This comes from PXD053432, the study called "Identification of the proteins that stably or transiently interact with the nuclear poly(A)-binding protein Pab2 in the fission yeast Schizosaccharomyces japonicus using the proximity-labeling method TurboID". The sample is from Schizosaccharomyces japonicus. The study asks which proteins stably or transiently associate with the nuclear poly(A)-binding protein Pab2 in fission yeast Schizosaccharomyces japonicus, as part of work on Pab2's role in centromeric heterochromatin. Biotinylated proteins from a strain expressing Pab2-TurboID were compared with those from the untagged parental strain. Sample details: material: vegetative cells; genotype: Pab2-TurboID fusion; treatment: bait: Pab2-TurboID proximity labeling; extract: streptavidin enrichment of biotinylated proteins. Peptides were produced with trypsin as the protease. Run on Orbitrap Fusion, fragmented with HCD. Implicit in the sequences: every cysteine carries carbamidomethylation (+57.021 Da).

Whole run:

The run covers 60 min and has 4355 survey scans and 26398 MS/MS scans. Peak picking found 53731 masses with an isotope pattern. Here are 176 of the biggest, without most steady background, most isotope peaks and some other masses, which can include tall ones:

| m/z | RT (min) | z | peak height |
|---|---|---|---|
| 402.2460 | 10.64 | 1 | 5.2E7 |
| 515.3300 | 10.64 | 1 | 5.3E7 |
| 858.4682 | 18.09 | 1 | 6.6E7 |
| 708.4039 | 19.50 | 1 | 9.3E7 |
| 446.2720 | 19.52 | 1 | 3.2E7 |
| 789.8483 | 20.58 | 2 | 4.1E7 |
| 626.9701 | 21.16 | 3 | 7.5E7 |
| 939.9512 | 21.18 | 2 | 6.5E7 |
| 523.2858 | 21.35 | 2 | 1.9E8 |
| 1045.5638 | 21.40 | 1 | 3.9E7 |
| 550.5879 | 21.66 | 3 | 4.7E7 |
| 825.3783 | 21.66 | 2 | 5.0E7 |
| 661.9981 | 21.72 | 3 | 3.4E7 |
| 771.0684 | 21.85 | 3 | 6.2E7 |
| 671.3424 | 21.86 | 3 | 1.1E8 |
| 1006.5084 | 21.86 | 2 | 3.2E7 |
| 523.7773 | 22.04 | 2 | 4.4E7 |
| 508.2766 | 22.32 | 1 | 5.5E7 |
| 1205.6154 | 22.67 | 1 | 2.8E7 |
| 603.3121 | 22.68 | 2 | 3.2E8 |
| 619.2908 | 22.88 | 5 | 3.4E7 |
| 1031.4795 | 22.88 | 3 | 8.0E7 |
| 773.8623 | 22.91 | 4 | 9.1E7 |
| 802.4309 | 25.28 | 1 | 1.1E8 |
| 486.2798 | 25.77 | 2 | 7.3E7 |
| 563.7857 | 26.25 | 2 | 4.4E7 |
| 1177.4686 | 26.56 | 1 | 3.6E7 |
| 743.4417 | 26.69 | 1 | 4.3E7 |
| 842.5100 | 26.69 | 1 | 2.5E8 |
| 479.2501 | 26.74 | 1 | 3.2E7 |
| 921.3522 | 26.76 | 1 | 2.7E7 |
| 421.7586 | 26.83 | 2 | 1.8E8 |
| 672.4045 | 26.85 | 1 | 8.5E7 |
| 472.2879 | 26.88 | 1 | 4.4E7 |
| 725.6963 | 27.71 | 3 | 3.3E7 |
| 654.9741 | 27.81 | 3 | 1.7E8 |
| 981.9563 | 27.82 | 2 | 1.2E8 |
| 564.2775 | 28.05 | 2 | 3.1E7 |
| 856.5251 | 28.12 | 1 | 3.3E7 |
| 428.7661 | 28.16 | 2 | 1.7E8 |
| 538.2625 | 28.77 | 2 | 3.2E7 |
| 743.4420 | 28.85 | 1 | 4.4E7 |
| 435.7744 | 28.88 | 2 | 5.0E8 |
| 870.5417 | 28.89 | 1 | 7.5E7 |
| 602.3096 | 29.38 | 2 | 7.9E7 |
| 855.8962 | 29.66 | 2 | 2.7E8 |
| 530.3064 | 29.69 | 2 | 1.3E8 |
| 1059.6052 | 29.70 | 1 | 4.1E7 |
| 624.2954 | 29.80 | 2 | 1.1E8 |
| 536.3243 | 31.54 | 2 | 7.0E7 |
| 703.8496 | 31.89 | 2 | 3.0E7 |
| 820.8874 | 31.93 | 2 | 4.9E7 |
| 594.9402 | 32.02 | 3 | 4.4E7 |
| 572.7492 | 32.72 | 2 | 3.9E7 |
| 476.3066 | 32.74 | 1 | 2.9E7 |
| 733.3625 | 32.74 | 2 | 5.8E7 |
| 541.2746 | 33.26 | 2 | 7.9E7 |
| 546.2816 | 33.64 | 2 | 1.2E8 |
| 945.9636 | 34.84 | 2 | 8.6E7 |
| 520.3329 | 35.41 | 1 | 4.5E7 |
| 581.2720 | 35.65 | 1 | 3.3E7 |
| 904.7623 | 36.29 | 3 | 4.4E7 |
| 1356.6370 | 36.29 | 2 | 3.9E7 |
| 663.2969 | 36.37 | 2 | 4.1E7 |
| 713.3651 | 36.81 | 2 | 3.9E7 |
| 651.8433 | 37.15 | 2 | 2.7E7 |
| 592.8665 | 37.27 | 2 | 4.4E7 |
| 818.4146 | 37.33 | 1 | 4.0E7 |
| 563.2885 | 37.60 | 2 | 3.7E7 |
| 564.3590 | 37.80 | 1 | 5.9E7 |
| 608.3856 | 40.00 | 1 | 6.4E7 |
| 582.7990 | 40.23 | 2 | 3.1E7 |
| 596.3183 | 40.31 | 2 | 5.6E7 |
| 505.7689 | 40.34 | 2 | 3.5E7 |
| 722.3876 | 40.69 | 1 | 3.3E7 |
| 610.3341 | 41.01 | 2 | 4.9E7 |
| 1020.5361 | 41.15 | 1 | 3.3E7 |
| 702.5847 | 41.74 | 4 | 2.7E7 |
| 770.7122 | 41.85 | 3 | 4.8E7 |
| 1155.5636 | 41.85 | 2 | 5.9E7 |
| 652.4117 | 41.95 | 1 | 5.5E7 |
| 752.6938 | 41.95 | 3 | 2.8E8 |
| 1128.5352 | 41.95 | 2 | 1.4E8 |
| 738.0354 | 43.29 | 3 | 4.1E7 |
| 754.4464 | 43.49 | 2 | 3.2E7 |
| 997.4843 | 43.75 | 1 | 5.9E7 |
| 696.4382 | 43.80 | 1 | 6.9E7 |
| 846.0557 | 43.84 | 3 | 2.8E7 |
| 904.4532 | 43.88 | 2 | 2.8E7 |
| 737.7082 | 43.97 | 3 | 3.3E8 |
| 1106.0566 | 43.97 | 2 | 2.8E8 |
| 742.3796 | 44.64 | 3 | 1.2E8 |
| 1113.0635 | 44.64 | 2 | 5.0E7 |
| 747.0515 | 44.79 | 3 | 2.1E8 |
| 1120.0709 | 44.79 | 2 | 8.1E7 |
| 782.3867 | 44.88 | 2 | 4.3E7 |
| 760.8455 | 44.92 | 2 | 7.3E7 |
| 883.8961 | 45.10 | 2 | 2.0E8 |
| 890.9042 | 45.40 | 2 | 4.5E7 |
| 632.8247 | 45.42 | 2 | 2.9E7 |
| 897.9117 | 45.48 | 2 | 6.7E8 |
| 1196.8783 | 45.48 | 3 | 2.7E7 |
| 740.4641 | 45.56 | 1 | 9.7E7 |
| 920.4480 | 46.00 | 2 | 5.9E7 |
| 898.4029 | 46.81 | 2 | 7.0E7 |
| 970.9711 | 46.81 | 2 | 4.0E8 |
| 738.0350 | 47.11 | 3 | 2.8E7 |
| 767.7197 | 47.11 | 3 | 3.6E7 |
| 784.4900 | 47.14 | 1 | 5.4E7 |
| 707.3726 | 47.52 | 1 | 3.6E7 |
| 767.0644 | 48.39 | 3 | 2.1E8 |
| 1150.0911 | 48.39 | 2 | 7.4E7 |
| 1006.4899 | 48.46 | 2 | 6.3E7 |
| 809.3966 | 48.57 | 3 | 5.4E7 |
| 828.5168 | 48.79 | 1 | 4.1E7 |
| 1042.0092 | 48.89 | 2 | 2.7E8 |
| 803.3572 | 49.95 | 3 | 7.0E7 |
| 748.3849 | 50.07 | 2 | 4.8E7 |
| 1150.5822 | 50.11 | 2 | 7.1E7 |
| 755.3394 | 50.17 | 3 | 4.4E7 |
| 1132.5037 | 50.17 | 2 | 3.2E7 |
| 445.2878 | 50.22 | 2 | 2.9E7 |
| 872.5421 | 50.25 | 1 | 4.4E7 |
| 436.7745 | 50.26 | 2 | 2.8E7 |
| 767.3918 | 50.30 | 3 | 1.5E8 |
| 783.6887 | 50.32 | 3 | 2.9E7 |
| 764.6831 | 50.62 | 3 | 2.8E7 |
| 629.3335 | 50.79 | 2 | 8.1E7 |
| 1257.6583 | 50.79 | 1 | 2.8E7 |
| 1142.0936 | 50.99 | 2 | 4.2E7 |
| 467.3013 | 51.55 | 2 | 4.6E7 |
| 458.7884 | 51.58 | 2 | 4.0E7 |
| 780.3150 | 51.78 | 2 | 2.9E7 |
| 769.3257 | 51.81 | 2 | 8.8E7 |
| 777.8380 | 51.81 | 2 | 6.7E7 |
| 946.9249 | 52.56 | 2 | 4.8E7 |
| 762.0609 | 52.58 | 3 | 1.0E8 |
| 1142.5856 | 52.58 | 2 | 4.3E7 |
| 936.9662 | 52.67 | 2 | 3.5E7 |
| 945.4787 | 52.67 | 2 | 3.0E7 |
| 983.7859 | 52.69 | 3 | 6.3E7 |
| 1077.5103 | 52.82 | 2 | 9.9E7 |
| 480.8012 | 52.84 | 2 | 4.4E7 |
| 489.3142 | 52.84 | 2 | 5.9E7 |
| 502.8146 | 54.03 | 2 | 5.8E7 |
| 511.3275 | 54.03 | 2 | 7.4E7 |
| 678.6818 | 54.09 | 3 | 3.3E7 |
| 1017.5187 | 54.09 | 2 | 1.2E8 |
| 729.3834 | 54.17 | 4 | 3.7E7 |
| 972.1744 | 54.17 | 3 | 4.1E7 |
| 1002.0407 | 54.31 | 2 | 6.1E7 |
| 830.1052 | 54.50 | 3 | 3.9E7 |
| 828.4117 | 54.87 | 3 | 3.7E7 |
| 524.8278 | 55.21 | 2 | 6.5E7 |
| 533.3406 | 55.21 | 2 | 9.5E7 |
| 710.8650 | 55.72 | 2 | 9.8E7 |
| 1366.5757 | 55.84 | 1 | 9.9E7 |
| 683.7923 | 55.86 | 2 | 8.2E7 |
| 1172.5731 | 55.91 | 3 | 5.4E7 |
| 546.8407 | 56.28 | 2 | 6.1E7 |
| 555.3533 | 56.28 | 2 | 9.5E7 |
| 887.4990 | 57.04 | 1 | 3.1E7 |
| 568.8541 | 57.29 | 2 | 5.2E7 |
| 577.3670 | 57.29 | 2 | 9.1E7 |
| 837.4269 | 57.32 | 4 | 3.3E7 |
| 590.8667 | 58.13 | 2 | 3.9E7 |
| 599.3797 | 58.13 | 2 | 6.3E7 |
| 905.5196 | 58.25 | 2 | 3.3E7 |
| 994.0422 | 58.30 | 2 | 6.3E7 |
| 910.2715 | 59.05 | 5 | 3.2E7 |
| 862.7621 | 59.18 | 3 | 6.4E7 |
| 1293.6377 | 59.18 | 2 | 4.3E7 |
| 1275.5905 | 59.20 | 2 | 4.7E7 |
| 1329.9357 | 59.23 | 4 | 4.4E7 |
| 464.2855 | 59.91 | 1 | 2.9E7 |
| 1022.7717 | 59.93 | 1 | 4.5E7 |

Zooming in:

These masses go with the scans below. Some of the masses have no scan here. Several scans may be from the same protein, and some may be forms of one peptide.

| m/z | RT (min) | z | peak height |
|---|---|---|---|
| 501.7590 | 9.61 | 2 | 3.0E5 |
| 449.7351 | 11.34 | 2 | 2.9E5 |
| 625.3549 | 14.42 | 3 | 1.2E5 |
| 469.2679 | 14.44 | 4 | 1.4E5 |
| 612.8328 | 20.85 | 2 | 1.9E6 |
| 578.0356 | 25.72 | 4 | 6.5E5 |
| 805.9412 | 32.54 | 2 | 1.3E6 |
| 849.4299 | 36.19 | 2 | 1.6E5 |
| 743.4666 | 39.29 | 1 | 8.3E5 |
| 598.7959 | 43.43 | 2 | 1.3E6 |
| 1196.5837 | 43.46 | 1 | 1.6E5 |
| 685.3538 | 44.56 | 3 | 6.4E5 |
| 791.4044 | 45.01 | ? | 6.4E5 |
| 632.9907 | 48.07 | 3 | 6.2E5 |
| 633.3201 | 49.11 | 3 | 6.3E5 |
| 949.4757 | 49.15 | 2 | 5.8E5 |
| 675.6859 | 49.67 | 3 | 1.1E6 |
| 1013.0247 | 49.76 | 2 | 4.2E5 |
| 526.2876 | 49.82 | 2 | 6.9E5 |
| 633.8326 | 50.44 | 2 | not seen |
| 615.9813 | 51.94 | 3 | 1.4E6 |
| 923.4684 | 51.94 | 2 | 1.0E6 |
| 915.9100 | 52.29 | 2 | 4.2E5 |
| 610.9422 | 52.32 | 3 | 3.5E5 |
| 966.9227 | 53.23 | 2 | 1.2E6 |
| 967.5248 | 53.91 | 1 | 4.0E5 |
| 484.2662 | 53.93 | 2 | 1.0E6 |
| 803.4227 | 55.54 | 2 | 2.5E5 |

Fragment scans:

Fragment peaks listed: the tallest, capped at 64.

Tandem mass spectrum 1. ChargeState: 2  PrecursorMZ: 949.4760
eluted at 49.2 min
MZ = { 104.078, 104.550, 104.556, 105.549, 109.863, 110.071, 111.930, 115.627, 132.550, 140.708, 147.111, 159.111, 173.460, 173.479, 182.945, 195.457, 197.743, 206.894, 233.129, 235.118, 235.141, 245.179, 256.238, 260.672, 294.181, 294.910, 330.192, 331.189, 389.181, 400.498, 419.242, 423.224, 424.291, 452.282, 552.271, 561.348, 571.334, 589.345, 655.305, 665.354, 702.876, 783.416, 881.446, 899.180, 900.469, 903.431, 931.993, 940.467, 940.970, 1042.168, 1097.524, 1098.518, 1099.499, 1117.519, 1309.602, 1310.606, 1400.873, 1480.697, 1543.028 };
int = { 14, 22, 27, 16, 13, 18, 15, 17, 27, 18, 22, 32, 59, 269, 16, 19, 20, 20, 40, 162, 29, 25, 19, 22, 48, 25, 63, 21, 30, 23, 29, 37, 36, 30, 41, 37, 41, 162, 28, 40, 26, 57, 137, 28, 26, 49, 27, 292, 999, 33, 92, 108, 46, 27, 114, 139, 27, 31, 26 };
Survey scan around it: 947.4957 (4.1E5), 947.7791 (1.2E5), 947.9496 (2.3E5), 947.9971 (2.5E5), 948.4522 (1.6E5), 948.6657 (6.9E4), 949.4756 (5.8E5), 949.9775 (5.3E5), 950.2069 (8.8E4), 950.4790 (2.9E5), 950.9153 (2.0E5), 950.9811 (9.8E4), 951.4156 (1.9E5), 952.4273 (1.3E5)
Peak annotations: 110.07 = H immonium | 147.11 = y1 | 235.12 = b2 | 294.18 = y2 | 330.19 = b3-H2O | 419.24 = b4 | 423.22 = y3 | 552.27 = y4 | 561.35 = a6 | 571.33 = b6-H2O | 589.35 = b6 | 655.31 = y11²⁺ | 665.35 = y5 | 783.42 = b8-H2O | 940.47 = prec-H2O²⁺ | 940.97 = prec-NH3²⁺ | 1097.52 = y9 | 1309.60 = y11 | 1310.61 = y11 M+1
Possible sequences:
- HPLAGLPN(+0.98)GNFNIEEFK | 0.90

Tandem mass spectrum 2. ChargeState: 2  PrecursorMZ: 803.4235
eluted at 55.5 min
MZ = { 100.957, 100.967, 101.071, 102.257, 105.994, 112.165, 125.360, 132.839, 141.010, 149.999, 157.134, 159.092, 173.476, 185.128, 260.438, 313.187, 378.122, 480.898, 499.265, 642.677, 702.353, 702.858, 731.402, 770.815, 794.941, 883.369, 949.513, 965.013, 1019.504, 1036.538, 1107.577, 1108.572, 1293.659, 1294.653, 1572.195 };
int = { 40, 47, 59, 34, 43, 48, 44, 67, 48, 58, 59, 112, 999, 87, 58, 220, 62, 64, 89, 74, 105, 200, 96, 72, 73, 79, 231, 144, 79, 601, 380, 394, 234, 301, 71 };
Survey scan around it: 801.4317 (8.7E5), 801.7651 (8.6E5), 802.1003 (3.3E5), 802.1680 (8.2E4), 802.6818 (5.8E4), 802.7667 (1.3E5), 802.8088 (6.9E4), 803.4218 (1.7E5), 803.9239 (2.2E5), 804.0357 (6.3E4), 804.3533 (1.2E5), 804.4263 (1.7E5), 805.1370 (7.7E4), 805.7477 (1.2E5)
Peak annotations: 101.07 = Q immonium | 157.13 = a2 | 159.09 = W immonium | 185.13 = b2 | 313.19 = b3 | 499.27 = b4 | 702.35 = y12-H2O²⁺ | 731.40 = y6 | 949.51 = y8 | 1019.50 = y9-NH3 | 1036.54 = y9 | 1107.58 = y10 | 1108.57 = y10 M+1 | 1293.66 = y11 | 1294.65 = y11 M+1
Possible sequences:
- ALQWASFANSELIR | 0.90

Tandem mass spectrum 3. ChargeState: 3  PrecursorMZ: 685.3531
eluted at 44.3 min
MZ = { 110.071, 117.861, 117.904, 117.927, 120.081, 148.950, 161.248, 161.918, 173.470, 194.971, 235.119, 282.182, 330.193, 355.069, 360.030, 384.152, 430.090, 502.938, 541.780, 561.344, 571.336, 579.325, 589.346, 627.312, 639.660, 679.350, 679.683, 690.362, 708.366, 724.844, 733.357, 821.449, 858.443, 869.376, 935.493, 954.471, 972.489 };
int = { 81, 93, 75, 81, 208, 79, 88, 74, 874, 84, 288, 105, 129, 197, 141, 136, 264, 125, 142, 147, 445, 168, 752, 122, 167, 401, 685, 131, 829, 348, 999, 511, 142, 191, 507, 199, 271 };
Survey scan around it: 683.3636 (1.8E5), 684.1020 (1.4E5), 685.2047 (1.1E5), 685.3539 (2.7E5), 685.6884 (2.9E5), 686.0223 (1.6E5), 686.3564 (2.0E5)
Relative to scan 1, this peptide measures about 156.10 Da heavier. The peaks in common include scan 1's b2 and b6. Moved by the same mass, divided by the ion's charge: scan 1's y3 to 579.33 (y4 here), y4 to 708.37 (y5 here), y5 to 821.45 (y6 here), y11²⁺ to 733.36 (y12²⁺ here).
Peak annotations: 110.07 = H immonium | 120.08 = F immonium | 235.12 = b2 | 282.18 = internal-PLA | 330.19 = b3-H2O | 384.15 = internal-PN(+0.98)GN | 541.78 = y8²⁺ | 571.34 = b6-H2O | 579.33 = y4 | 589.35 = b6 | 627.31 = y10²⁺ | 679.35 = prec-H2O³⁺ | 679.68 = prec-NH3³⁺ | 690.36 = y5-H2O | 708.37 = y5 | 724.84 = y12-NH3²⁺ | 733.36 = y12²⁺ | 821.45 = y6 | 858.44 = b9 | 935.49 = y7 | 954.47 = b10-H2O | 972.49 = b10
Possible sequences:
- HPLAGLPN(+0.98)GNFNIEEFKR | 0.95

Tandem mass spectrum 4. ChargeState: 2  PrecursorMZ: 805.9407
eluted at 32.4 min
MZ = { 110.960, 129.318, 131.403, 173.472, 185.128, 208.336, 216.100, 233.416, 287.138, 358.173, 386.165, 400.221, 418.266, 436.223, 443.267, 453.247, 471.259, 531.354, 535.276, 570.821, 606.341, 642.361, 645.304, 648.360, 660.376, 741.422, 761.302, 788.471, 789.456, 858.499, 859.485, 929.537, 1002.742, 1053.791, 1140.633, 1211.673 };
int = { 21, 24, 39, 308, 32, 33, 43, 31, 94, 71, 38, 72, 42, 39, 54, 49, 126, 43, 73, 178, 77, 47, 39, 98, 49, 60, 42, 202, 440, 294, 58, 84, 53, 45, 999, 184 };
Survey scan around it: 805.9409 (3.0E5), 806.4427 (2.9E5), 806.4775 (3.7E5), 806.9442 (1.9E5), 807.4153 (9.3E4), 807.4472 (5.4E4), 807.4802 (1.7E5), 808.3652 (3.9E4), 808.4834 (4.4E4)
Peak annotations: 185.13 = b2 | 216.10 = internal-SQ | 287.14 = internal-ASQ | 358.17 = internal-ASQA | 400.22 = b4 | 443.27 = a5 | 453.25 = b5-H2O | 471.26 = b5 | 535.28 = y5 | 570.82 = y11²⁺ | 606.34 = y12²⁺ | 648.36 = y6 | 858.50 = y8 | 929.54 = y9 | 1140.63 = y11 | 1211.67 = y12
Possible sequences:
- LASQAPNAPILGTTEK | 0.90

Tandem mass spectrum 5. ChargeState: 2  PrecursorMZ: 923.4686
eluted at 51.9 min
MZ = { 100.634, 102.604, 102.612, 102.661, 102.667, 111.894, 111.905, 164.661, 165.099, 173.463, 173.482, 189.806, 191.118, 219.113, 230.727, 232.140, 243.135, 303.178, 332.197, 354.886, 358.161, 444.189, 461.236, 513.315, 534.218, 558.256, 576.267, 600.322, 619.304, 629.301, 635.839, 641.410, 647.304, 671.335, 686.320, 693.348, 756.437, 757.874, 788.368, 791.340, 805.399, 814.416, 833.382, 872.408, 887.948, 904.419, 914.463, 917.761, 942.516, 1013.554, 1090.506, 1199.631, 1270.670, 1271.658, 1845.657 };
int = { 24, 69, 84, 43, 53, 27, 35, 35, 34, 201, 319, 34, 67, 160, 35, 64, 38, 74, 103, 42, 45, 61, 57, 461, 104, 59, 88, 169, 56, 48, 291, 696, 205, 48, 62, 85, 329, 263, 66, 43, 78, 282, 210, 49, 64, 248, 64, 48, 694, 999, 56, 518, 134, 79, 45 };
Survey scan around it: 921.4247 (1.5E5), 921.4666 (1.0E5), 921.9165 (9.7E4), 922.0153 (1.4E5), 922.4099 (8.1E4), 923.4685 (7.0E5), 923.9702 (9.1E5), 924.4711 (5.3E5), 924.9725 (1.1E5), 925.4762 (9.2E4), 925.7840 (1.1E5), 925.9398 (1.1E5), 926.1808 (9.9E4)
Peak annotations: 191.12 = a2 | 219.11 = b2 | 232.14 = y2 | 243.14 = internal-IE | 303.18 = y3 | 332.20 = b3 | 358.16 = internal-IED | 444.19 = internal-DAWA | 461.24 = b4 | 513.32 = y5 | 558.26 = b5-H2O | 576.27 = b5 | 600.32 = y10²⁺ | 635.84 = y11²⁺ | 641.41 = y6 | 647.30 = b6 | 693.35 = y12²⁺ | 756.44 = y7 | 757.87 = y13²⁺ | 814.42 = y14²⁺ | 833.38 = b7 | 887.95 = y15²⁺ | 904.42 = b8 | 914.46 = prec-H2O²⁺ | 942.52 = y8 | 1013.55 = y9 | 1090.51 = b9 | 1199.63 = y10 | 1270.67 = y11
Possible sequences:
- AFIEDAWAWDKPIAGR | 0.99

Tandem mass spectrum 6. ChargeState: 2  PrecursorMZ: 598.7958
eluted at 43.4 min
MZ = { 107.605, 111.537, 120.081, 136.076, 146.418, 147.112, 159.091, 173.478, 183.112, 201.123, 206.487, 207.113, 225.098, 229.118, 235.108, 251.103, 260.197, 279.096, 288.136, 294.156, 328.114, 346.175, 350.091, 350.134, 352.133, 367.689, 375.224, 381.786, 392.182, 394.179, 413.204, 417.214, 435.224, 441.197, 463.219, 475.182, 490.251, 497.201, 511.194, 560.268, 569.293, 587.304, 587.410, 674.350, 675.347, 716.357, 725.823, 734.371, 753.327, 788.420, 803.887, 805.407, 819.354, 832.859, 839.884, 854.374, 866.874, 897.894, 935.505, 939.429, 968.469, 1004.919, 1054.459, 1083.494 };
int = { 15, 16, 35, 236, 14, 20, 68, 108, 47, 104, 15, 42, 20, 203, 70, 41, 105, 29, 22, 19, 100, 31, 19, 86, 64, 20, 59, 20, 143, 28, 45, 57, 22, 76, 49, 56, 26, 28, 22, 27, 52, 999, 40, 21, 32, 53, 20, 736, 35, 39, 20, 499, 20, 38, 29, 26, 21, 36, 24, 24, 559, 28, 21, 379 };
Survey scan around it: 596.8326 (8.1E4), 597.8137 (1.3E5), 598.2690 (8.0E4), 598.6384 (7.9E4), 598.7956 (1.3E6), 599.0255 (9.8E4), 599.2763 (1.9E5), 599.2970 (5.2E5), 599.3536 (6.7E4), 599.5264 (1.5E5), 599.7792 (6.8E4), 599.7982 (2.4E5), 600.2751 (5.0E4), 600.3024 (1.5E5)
Peak annotations: 120.08 = F immonium | 136.08 = Y immonium | 147.11 = y1 | 201.12 = a2 | 207.11 = internal-YA-CO | 229.12 = b2 | 235.11 = internal-YA | 251.10 = internal-DY-CO | 260.20 = y2 | 279.10 = internal-DY | 294.16 = y5²⁺ | 328.11 = internal-PDD | 350.13 = internal-DYA | 367.69 = y6²⁺ | 375.22 = y3 | 392.18 = b3 | 435.22 = a4 | 441.20 = internal-PDDL | 463.22 = b4 | 475.18 = internal-FPDD | 490.25 = y4 | 497.20 = internal-DYAF | 569.29 = y5-H2O | 587.30 = y5 | 716.36 = y6-H2O | 734.37 = y6 | 805.41 = y7 | 968.47 = y8 | 1083.49 = y9
Possible sequences:
- IDYAFPDDLK | 0.99

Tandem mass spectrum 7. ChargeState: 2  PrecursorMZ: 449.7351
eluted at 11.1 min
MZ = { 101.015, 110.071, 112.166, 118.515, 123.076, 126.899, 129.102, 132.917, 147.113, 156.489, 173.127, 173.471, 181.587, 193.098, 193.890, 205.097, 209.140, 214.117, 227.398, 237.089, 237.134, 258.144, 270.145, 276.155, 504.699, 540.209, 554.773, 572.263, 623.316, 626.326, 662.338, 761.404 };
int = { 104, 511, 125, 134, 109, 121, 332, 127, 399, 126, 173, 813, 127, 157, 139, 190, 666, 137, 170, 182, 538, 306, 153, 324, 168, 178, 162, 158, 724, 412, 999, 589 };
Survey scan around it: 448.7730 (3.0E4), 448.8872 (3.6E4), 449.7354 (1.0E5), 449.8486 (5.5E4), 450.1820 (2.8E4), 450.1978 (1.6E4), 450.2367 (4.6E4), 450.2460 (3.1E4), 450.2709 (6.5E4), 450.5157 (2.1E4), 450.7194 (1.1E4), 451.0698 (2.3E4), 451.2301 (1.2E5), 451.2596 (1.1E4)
Peak annotations: 110.07 = H immonium | 129.10 = y1-H2O | 147.11 = y1 | 209.14 = a2 | 237.13 = b2 | 258.14 = y2-H2O | 276.16 = y2 | 623.32 = b6 | 662.34 = y6 | 761.40 = y7
Possible sequences:
- HVASLDEK | 0.95

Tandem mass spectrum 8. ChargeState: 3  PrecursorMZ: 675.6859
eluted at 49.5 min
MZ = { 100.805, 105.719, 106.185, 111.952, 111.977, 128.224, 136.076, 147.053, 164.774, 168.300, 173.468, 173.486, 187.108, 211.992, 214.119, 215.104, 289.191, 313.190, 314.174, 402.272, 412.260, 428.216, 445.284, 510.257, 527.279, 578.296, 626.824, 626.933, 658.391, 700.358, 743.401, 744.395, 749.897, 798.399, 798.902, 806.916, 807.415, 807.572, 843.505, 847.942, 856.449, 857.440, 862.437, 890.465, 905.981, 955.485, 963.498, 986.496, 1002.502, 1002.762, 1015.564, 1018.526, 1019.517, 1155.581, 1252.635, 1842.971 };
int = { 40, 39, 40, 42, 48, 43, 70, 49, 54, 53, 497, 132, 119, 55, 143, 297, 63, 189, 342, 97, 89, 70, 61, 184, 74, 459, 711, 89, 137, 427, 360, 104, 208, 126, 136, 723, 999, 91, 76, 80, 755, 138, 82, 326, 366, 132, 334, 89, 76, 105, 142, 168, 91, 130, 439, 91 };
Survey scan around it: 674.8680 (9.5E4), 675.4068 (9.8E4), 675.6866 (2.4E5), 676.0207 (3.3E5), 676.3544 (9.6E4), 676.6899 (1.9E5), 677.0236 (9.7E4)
Peak annotations: 187.11 = a2 | 214.12 = internal-VN | 215.10 = b2 | 289.19 = y3 | 313.19 = internal-VVN | 314.17 = b3 | 402.27 = y4 | 412.26 = internal-VVNV | 428.22 = internal-DVVN | 510.26 = b5-NH3 | 527.28 = b5 | 578.30 = y10²⁺ | 626.82 = y11²⁺ | 700.36 = y12²⁺ | 743.40 = y7 | 749.90 = y13²⁺ | 798.40 = y14-NH3²⁺ | 798.90 = y14-NH3²⁺ M+1 | 806.92 = y14²⁺ | 807.42 = y14²⁺ M+1 | 847.94 = y15-NH3²⁺ | 856.45 = y15²⁺ | 890.47 = y8 | 905.98 = y16²⁺ | 963.50 = y17²⁺ | 1018.53 = y9 | 1155.58 = y10 | 1252.64 = y11
Possible sequences:
- VDVVNVFPHQFPEDIAAK | 0.99

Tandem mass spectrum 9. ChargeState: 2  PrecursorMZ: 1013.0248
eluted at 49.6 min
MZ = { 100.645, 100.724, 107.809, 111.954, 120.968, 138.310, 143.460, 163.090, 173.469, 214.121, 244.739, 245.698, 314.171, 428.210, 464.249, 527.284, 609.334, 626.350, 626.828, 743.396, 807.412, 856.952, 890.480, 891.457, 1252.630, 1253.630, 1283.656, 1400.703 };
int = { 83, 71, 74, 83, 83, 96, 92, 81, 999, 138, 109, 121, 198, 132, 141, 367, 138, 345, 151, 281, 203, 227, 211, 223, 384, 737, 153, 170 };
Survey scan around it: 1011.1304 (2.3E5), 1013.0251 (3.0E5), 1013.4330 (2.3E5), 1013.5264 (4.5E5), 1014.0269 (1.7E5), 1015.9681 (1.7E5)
Same neutral mass as scan 8, in a different charge state and at about the same time. Shared peaks include scan 8's b3, b5, y7, y11 and y11²⁺.
Peak annotations: 314.17 = b3 | 527.28 = b5 | 626.35 = b6 | 626.83 = y11²⁺ | 743.40 = y7 | 1252.63 = y11
Possible sequences:
- VDVVNVFPHQFPEDIAAK | 0.90

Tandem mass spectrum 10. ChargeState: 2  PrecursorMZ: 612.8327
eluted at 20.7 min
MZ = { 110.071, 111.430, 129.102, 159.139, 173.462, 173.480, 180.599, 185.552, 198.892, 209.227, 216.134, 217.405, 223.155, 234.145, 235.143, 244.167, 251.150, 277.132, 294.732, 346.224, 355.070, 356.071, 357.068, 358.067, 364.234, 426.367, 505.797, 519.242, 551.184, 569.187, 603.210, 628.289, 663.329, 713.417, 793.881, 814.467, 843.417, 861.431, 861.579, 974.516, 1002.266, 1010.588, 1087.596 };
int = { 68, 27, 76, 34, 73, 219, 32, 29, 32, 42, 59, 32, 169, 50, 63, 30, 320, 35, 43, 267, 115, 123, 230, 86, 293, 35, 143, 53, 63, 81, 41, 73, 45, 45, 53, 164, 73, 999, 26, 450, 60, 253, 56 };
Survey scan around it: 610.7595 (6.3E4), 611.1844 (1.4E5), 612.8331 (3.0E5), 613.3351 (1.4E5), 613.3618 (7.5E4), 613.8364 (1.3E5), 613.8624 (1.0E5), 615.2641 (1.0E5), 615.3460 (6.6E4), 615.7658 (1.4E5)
Peak annotations: 110.07 = H immonium | 129.10 = y1-H2O | 216.13 = y2-H2O | 223.16 = a2 | 234.15 = y2 | 251.15 = b2 | 346.22 = b3-H2O | 364.23 = b3 | 663.33 = y7 | 843.42 = y9-H2O | 861.43 = y9 | 974.52 = y10 | 1087.60 = y11
Possible sequences:
- HLIPTAATGESK | 0.90

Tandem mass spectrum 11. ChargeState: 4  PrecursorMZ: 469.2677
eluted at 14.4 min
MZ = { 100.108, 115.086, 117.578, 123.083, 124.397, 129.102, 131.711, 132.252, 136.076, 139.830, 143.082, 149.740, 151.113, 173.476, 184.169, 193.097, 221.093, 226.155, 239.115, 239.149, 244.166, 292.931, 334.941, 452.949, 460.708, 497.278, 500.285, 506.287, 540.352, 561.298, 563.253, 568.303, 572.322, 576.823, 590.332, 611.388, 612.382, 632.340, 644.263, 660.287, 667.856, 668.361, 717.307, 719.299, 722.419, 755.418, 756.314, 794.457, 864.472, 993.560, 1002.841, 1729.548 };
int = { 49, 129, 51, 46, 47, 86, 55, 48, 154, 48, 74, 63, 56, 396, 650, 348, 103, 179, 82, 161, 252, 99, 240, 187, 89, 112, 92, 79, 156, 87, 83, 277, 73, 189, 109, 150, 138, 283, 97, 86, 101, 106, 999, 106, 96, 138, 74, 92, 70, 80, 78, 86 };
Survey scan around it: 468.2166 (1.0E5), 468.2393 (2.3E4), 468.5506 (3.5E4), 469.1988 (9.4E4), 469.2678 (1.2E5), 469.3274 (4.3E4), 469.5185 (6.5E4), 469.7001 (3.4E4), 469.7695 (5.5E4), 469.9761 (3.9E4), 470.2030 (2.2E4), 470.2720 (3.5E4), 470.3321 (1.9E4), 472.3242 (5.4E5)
Peak annotations: 115.09 = a2 | 129.10 = y1-H2O | 143.08 = b2 | 226.16 = y2-H2O | 244.17 = y2 | 497.28 = y10-NH3²⁺ | 540.35 = y5 | 568.30 = b6 | 611.39 = y6 | 632.34 = b13²⁺ | 667.86 = b14²⁺ | 668.36 = b14²⁺ M+1 | 722.42 = y7-NH3 | 864.47 = b18²⁺
Possible sequences:
- AAAEKPKPAAAEQAAPKPK | 0.90

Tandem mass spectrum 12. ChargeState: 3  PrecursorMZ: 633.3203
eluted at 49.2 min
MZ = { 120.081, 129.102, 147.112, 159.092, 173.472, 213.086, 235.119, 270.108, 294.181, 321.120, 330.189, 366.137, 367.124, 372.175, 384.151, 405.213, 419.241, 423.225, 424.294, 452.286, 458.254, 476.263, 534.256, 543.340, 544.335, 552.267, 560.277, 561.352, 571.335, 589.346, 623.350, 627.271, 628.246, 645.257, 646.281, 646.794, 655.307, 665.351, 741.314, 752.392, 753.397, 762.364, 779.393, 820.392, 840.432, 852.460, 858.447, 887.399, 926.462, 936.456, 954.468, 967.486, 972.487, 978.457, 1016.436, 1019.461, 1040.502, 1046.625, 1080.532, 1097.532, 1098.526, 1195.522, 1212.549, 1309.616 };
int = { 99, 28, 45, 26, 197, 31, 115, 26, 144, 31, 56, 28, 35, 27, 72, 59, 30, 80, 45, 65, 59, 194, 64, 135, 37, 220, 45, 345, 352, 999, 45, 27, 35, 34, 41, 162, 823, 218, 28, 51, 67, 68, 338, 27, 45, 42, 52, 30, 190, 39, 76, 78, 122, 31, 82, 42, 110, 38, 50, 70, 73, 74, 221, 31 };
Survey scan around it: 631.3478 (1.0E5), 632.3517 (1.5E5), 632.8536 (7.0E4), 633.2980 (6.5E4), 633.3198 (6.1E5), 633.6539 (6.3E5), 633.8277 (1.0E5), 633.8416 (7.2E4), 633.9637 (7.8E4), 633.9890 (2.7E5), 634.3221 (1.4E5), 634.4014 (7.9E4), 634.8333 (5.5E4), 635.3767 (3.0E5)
The same neutral mass as scan 1, at another charge and at about the same time. Shared peaks include scan 1's y1, y2, y3, y4, y5, y9, y11 and y11²⁺.
Peak annotations: 120.08 = F immonium | 129.10 = y1-H2O | 147.11 = y1 | 213.09 = internal-PN(+0.98) | 235.12 = b2 | 270.11 = internal-PN(+0.98)G | 294.18 = y2 | 330.19 = b3-H2O | 372.18 = internal-IEE | 384.15 = internal-PN(+0.98)GN | 405.21 = y3-H2O | 419.24 = b4 | 423.23 = y3 | 452.29 = internal-PLAGL | 458.25 = b5-H2O | 476.26 = b5 | 534.26 = y4-H2O | 552.27 = y4 | 560.28 = b11²⁺ | 561.35 = a6 | 571.34 = b6-H2O | 589.35 = b6 | 646.79 = y11-NH3²⁺ | 655.31 = y11²⁺ | 665.35 = y5 | 762.36 = y6-NH3 | 779.39 = y6 | 840.43 = b9-H2O | 858.45 = b9 | 926.46 = y7 | 954.47 = b10-H2O | 972.49 = b10 | 1040.50 = y8 | 1097.53 = y9 | 1098.53 = y9 M+1 | 1195.52 = y10-NH3 | 1212.55 = y10 | 1309.62 = y11
Possible sequences:
- HPLAGLPN(+0.98)GNFNIEEFK | 0.95

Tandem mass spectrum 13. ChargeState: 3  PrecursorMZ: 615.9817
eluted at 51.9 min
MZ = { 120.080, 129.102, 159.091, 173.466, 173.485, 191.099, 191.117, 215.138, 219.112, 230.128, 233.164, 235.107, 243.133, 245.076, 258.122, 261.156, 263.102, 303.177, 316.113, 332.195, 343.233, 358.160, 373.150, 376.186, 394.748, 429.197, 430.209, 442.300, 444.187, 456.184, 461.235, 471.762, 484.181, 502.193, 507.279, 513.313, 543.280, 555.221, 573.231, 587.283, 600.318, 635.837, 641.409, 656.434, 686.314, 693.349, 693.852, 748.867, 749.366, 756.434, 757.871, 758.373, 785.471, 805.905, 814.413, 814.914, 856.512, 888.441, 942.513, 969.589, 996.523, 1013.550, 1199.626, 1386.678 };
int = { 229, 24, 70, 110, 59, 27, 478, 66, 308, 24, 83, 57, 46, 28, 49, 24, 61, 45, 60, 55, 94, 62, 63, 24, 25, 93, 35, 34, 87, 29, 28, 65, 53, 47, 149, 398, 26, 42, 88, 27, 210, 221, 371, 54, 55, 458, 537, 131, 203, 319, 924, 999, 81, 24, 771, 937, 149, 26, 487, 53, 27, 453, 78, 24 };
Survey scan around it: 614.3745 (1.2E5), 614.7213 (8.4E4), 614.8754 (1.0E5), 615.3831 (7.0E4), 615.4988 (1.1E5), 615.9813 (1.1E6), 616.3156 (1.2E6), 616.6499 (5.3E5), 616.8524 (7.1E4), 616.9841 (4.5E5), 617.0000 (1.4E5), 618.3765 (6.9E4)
Same neutral mass as scan 5, in a different charge state and at about the same time. The peaks in common include scan 5's y8, y9, y10, y10²⁺, y11²⁺, y12²⁺, y13²⁺ and y14²⁺.
Peak annotations: 120.08 = F immonium | 159.09 = W immonium | 191.12 = a2 | 215.14 = internal-IE-CO | 219.11 = b2 | 230.13 = internal-AW-CO | 243.13 = internal-IE | 245.08 = internal-ED | 258.12 = internal-AW | 303.18 = y3 | 316.11 = internal-EDA | 332.20 = b3 | 358.16 = internal-IED | 373.15 = internal-DAW | 429.20 = internal-IEDA | 430.21 = internal-WDK | 444.19 = internal-DAWA | 461.24 = b4 | 471.76 = y8²⁺ | 502.19 = internal-EDAW | 507.28 = y9²⁺ | 513.31 = y5 | 543.28 = y14³⁺ | 600.32 = y10²⁺ | 635.84 = y11²⁺ | 641.41 = y6 | 693.35 = y12²⁺ | 693.85 = y12²⁺ M+1 | 748.87 = y13-H2O²⁺ | 749.37 = y13-H2O²⁺ M+1 | 756.43 = y7 | 757.87 = y13²⁺ | 758.37 = y13²⁺ M+1 | 805.91 = y14-NH3²⁺ | 814.41 = y14²⁺ | 814.91 = y14²⁺ M+1 | 942.51 = y8 | 996.52 = y9-NH3 | 1013.55 = y9 | 1199.63 = y10
Possible sequences:
- AFIEDAWAWDKPIAGR | 0.99

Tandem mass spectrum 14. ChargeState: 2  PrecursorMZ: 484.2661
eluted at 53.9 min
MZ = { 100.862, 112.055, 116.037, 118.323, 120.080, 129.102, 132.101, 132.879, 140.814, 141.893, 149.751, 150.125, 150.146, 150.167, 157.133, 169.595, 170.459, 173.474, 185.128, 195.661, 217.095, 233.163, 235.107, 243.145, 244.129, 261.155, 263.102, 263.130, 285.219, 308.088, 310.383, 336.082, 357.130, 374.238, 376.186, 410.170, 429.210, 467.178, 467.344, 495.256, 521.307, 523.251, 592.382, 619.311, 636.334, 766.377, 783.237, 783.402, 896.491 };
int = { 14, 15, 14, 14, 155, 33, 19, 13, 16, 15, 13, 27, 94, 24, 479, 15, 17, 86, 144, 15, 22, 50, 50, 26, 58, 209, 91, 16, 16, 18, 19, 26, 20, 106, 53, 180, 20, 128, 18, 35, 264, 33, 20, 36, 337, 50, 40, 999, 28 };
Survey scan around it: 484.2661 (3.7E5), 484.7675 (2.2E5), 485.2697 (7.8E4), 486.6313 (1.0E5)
Peak annotations: 120.08 = F immonium | 129.10 = y1-H2O | 157.13 = a2 | 185.13 = b2 | 235.11 = internal-FD-CO | 243.15 = y2-H2O | 244.13 = y2-NH3 | 261.16 = y2 | 263.10 = internal-FD | 374.24 = y3 | 376.19 = internal-LFD | 410.17 = internal-FDF | 429.21 = b4-H2O | 521.31 = y4 | 523.25 = internal-LFDF | 619.31 = y5-NH3 | 636.33 = y5 | 766.38 = y6-NH3 | 783.40 = y6 | 896.49 = y7
Possible sequences:
- ALFDFLNK | 0.99

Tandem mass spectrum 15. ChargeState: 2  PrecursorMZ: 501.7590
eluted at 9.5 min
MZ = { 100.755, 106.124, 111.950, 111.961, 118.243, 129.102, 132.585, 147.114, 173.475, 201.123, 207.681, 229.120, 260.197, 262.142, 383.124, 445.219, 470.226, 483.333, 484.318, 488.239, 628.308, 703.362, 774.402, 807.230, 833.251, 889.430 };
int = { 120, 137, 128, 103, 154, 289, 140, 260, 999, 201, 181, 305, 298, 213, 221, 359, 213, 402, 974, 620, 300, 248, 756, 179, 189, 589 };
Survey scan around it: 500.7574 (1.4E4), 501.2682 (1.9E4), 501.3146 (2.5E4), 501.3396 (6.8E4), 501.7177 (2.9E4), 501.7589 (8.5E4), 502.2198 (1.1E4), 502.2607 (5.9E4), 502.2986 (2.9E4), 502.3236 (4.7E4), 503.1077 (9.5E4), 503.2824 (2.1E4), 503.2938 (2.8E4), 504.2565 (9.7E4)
Peak annotations: 129.10 = y1-H2O | 147.11 = y1 | 201.12 = a2 | 229.12 = b2 | 262.14 = y2 | 445.22 = y8²⁺ | 470.23 = y4-H2O | 488.24 = y4 | 703.36 = y6 | 774.40 = y7 | 889.43 = y8
Possible sequences:
- LDASKPEDK | 0.99

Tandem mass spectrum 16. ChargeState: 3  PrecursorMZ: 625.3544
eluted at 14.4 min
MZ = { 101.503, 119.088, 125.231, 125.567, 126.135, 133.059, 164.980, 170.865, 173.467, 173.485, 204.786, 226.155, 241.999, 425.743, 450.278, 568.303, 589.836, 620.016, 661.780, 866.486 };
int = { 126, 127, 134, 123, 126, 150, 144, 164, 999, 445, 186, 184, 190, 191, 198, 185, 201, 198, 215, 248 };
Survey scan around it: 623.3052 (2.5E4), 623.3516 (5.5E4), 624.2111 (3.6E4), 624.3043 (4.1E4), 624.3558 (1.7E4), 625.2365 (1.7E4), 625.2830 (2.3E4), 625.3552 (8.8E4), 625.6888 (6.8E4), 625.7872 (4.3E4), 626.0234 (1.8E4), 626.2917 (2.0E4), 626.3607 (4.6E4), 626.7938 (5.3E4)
Peak annotations: 226.16 = y2-H2O | 425.74 = y8-H2O²⁺ | 568.30 = b6 | 589.84 = y12²⁺ | 866.49 = y17²⁺
Possible sequences:
- AAAEKPKPAAAEQAAPKPK | 0.60
- another sequence or form | 0.40

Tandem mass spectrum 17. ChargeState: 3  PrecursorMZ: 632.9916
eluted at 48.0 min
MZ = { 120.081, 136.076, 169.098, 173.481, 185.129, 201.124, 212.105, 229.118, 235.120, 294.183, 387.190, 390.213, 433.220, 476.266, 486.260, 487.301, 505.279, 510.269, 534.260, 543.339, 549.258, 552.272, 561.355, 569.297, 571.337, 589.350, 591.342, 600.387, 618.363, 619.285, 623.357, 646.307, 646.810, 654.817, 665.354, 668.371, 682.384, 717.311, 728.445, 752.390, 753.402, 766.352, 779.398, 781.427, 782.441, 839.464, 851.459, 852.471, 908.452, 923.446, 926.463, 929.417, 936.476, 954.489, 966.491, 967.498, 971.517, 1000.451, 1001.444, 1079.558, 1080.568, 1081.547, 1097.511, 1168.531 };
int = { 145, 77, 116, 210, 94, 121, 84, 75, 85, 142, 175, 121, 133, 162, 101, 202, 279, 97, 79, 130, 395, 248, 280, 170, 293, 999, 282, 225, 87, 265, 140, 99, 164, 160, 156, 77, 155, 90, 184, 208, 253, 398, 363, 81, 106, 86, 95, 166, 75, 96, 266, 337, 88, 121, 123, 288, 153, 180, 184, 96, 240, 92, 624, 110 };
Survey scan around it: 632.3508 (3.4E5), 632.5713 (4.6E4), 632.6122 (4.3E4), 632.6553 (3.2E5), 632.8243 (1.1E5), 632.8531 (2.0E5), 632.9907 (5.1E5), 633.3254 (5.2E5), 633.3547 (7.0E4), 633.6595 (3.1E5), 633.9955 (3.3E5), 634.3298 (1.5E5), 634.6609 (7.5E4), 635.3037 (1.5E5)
Relative to scan 1, this peptide measures about 0.98 Da lighter. Shared peaks include scan 1's b2, b6, y2, y4 and y5. Moved by the same mass, divided by the ion's charge: that scan's y11²⁺ to 654.82.
Peak annotations: 120.08 = F immonium | 185.13 = internal-LA | 212.11 = internal-PN | 235.12 = b2 | 294.18 = y2 | 476.27 = b5 | 486.26 = b10²⁺ | 534.26 = y4-H2O | 552.27 = y4 | 561.36 = a6 | 571.34 = b6-H2O | 589.35 = b6 | 646.31 = y11-NH3²⁺ | 654.82 = y11²⁺ | 665.35 = y5 | 779.40 = y6 | 782.44 = b8-H2O | 839.46 = b9-H2O | 908.45 = y7-H2O | 926.46 = y7 | 954.49 = b10-NH3 | 971.52 = b10
Possible sequences:
- HPLAGLPNGNFNIEEFK | 0.99

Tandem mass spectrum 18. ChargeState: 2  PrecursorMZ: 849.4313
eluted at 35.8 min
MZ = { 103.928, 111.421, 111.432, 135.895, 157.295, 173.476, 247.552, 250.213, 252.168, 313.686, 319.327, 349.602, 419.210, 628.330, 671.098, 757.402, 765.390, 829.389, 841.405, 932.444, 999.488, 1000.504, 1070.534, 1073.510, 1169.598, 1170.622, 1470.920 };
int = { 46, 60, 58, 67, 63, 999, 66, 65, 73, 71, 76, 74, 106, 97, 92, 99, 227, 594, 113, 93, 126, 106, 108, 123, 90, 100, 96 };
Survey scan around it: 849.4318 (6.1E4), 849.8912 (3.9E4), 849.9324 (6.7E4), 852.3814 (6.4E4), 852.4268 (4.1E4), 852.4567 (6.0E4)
Peak annotations: 419.21 = y3 | 628.33 = b7 | 765.39 = y7-CH4SO | 829.39 = y7 | 999.49 = y9 | 1070.53 = y10 | 1169.60 = y11
Possible sequences:
- AASDIAVAGLPPTDPM(+15.99)R | 0.90

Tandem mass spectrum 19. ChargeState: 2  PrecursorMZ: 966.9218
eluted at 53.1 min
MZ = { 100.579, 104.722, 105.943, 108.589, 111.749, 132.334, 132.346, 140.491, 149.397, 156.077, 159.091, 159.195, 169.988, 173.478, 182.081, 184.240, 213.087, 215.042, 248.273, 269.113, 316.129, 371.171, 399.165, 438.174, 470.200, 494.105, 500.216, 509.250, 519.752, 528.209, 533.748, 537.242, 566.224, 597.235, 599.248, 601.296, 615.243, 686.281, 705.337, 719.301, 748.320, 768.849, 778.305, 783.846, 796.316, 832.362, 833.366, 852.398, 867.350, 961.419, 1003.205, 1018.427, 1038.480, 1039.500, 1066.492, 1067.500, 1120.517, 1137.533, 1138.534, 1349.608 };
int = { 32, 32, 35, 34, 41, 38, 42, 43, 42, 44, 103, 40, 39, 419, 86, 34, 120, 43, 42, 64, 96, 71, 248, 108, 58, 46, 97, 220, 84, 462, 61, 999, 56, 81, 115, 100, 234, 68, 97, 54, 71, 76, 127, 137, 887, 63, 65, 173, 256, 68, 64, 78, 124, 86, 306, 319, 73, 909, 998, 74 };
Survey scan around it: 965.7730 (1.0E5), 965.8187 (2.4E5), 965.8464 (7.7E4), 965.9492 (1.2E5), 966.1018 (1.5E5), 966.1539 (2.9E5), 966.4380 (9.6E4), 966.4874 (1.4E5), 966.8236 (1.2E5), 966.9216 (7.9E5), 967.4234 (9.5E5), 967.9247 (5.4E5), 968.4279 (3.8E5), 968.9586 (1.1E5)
Peak annotations: 159.09 = W immonium | 182.08 = y1 | 213.09 = internal-PD | 269.11 = y2 | 316.13 = internal-WE | 399.17 = internal-PDW | 438.17 = b4 | 470.20 = internal-APDW | 509.25 = a5 | 528.21 = internal-PDWE | 533.75 = b10²⁺ | 537.24 = b5 | 566.22 = y4-H2O | 601.30 = internal-PAFDVA | 615.24 = internal-PDWES | 705.34 = b7 | 778.31 = y6-H2O | 796.32 = y6 | 852.40 = b8 | 867.35 = y7 | 1066.49 = b10 | 1067.50 = b10 M+1 | 1120.52 = b11-NH3 | 1137.53 = b11 | 1138.53 = b11 M+1 | 1349.61 = b13
Possible sequences:
- GQDHVPAFDVAPDWESY | 0.99

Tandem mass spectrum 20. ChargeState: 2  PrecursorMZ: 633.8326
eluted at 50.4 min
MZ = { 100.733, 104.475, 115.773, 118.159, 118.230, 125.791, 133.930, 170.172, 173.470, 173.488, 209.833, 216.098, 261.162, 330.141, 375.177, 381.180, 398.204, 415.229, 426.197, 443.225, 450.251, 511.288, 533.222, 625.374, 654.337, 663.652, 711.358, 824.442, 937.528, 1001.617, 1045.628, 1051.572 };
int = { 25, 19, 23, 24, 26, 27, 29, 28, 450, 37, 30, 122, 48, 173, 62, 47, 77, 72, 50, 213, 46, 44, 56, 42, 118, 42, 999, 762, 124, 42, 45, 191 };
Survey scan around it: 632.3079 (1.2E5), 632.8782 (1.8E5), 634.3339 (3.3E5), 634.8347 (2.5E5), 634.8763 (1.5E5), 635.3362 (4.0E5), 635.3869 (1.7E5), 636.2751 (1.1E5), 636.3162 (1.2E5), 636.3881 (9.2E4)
Peak annotations: 216.10 = b2 | 330.14 = b3 | 415.23 = a4 | 426.20 = b4-NH3 | 443.23 = b4 | 450.25 = y3 | 654.34 = y5 | 711.36 = y6 | 824.44 = y7 | 937.53 = y8 | 1051.57 = y9
Possible sequences:
- TNNLIGGFFQR | 0.99

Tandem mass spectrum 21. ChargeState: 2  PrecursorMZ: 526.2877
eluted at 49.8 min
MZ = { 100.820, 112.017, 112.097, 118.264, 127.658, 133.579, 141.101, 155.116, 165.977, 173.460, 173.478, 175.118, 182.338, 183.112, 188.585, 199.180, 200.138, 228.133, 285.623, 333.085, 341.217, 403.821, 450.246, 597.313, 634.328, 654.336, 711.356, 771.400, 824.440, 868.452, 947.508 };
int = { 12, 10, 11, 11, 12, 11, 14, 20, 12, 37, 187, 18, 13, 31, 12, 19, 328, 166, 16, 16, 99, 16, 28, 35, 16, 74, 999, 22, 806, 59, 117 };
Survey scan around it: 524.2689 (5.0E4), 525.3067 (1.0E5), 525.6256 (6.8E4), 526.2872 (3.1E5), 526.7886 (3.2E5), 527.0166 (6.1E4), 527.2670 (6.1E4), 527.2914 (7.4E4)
Relative to scan 20, the neutral mass is about 215.09 Da lighter. Shared peaks include scan 20's y3, y5, y6 and y7. Moved by the same mass: that scan's b4 to 228.13 (b2 here).
Peak annotations: 175.12 = y1 | 200.14 = a2 | 228.13 = b2 | 341.22 = b3 | 450.25 = y3 | 597.31 = y4 | 654.34 = y5 | 711.36 = y6 | 824.44 = y7
Possible sequences:
- NLIGGFFQR | 0.99

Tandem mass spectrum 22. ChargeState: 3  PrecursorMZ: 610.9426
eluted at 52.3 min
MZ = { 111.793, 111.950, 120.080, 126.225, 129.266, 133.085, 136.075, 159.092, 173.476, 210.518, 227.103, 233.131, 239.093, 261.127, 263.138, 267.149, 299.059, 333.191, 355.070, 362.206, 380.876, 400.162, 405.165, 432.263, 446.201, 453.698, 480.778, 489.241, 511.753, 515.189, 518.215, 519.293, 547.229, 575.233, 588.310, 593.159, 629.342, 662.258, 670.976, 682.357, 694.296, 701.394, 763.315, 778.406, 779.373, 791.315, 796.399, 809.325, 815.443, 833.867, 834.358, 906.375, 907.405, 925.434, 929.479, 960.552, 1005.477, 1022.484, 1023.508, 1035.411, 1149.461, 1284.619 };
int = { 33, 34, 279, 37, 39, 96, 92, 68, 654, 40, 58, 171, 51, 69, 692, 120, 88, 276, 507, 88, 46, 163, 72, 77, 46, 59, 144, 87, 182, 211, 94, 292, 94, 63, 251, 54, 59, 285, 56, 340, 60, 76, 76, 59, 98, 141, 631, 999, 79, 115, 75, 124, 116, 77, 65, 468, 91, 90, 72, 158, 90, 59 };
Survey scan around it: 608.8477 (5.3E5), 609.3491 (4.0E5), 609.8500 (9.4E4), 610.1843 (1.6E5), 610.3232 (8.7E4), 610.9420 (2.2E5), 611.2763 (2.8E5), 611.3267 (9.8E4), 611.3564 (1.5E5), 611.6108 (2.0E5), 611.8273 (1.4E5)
Peak annotations: 120.08 = F immonium | 136.08 = Y immonium | 159.09 = W immonium | 227.10 = internal-PE | 267.15 = a2 | 333.19 = y2 | 400.16 = internal-FDH | 405.17 = b6²⁺ | 432.26 = y3 | 453.70 = b7²⁺ | 511.75 = y8²⁺ | 515.19 = internal-DHFD | 518.22 = b8²⁺ | 519.29 = y4 | 547.23 = b4 | 575.23 = b9²⁺ | 682.36 = y5 | 694.30 = b5 | 779.37 = y6-NH3 | 791.32 = b6-H2O | 796.40 = y6 | 809.33 = b6 | 833.87 = b13-H2O²⁺ | 834.36 = b13-NH3²⁺ | 906.38 = b7 | 925.43 = y7 | 1005.48 = y8-NH3 | 1022.48 = y8 | 1035.41 = b8 | 1149.46 = b9
Possible sequences:
- FFDHFDPENYSVWK | 0.99

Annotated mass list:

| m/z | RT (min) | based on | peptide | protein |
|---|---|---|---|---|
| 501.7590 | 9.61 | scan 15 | LDASKPEDK | Translation elongation factor EF-1 gamma subunit (B6JZH7) |
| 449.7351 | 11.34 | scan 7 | HVASLDEK | rad25 |
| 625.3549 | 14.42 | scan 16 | AAAEKPKPAAAEQAAPKPK (uncertain) | Translation elongation factor EF-1 gamma subunit (B6JZH7), if the peptide is right |
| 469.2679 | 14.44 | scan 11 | AAAEKPKPAAAEQAAPKPK | Translation elongation factor EF-1 gamma subunit (B6JZH7) |
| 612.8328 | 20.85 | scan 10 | HLIPTAATGESK | rad25 |
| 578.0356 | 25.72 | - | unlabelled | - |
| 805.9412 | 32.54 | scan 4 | LASQAPNAPILGTTEK | Translation elongation factor EF-1 gamma subunit (B6JZH7) |
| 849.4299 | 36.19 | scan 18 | AASDIAVAGLPPTDPM(+15.99)R | rad25 |
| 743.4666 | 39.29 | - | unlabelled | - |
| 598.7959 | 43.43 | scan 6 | IDYAFPDDLK | Translation elongation factor EF-1 gamma subunit (B6JZH7) |
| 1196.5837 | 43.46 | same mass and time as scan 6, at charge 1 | IDYAFPDDLK | Translation elongation factor EF-1 gamma subunit (B6JZH7) |
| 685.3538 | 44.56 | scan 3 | HPLAGLPN(+0.98)GNFNIEEFKR | Translation elongation factor EF-1 gamma subunit (B6JZH7) |
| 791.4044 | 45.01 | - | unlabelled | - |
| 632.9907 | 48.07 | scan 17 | HPLAGLPNGNFNIEEFK | Translation elongation factor EF-1 gamma subunit (B6JZH7) |
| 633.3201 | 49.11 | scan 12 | HPLAGLPN(+0.98)GNFNIEEFK | Translation elongation factor EF-1 gamma subunit (B6JZH7) |
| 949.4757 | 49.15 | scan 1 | HPLAGLPN(+0.98)GNFNIEEFK | Translation elongation factor EF-1 gamma subunit (B6JZH7) |
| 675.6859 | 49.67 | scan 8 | VDVVNVFPHQFPEDIAAK | Translation elongation factor EF-1 gamma subunit (B6JZH7) |
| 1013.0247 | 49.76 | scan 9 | VDVVNVFPHQFPEDIAAK | Translation elongation factor EF-1 gamma subunit (B6JZH7) |
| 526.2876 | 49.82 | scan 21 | NLIGGFFQR | Translation elongation factor EF-1 gamma subunit (B6JZH7) |
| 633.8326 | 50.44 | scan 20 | TNNLIGGFFQR | Translation elongation factor EF-1 gamma subunit (B6JZH7) |
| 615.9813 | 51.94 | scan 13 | AFIEDAWAWDKPIAGR | Translation elongation factor EF-1 gamma subunit (B6JZH7) |
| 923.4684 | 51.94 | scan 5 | AFIEDAWAWDKPIAGR | Translation elongation factor EF-1 gamma subunit (B6JZH7) |
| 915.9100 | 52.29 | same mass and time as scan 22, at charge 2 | FFDHFDPENYSVWK | Translation elongation factor EF-1 gamma subunit (B6JZH7) |
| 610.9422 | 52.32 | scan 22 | FFDHFDPENYSVWK | Translation elongation factor EF-1 gamma subunit (B6JZH7) |
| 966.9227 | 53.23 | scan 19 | GQDHVPAFDVAPDWESY | Translation elongation factor EF-1 gamma subunit (B6JZH7) |
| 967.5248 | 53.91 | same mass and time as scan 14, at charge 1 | ALFDFLNK | Translation elongation factor EF-1 gamma subunit (B6JZH7) |
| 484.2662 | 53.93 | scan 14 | ALFDFLNK | Translation elongation factor EF-1 gamma subunit (B6JZH7) |
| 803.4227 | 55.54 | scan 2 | ALQWASFANSELIR | Translation elongation factor EF-1 gamma subunit (B6JZH7) |

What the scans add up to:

- Scans 1, 2, 3, 4, 5, 6, 8, 9, 11, 12, 13, 14, 15, 17, 19, 20, 21 and 22: 14 peptides of Translation elongation factor EF-1 gamma subunit (SJAG_02017, B6JZH7). These scans cover residues 29-46, 73-88, 93-106, 135-142, 231-267, 282-305, 311-321, 352-368 and 373-397 of its 406 residues. Scan 16 may belong here too.
- Scans 7, 10 and 18: 3 peptides of 14-3-3 family protein Rad25 (rad25, B6K0L9). These scans cover residues 30-37, 108-119 and 155-171 of its 259 residues.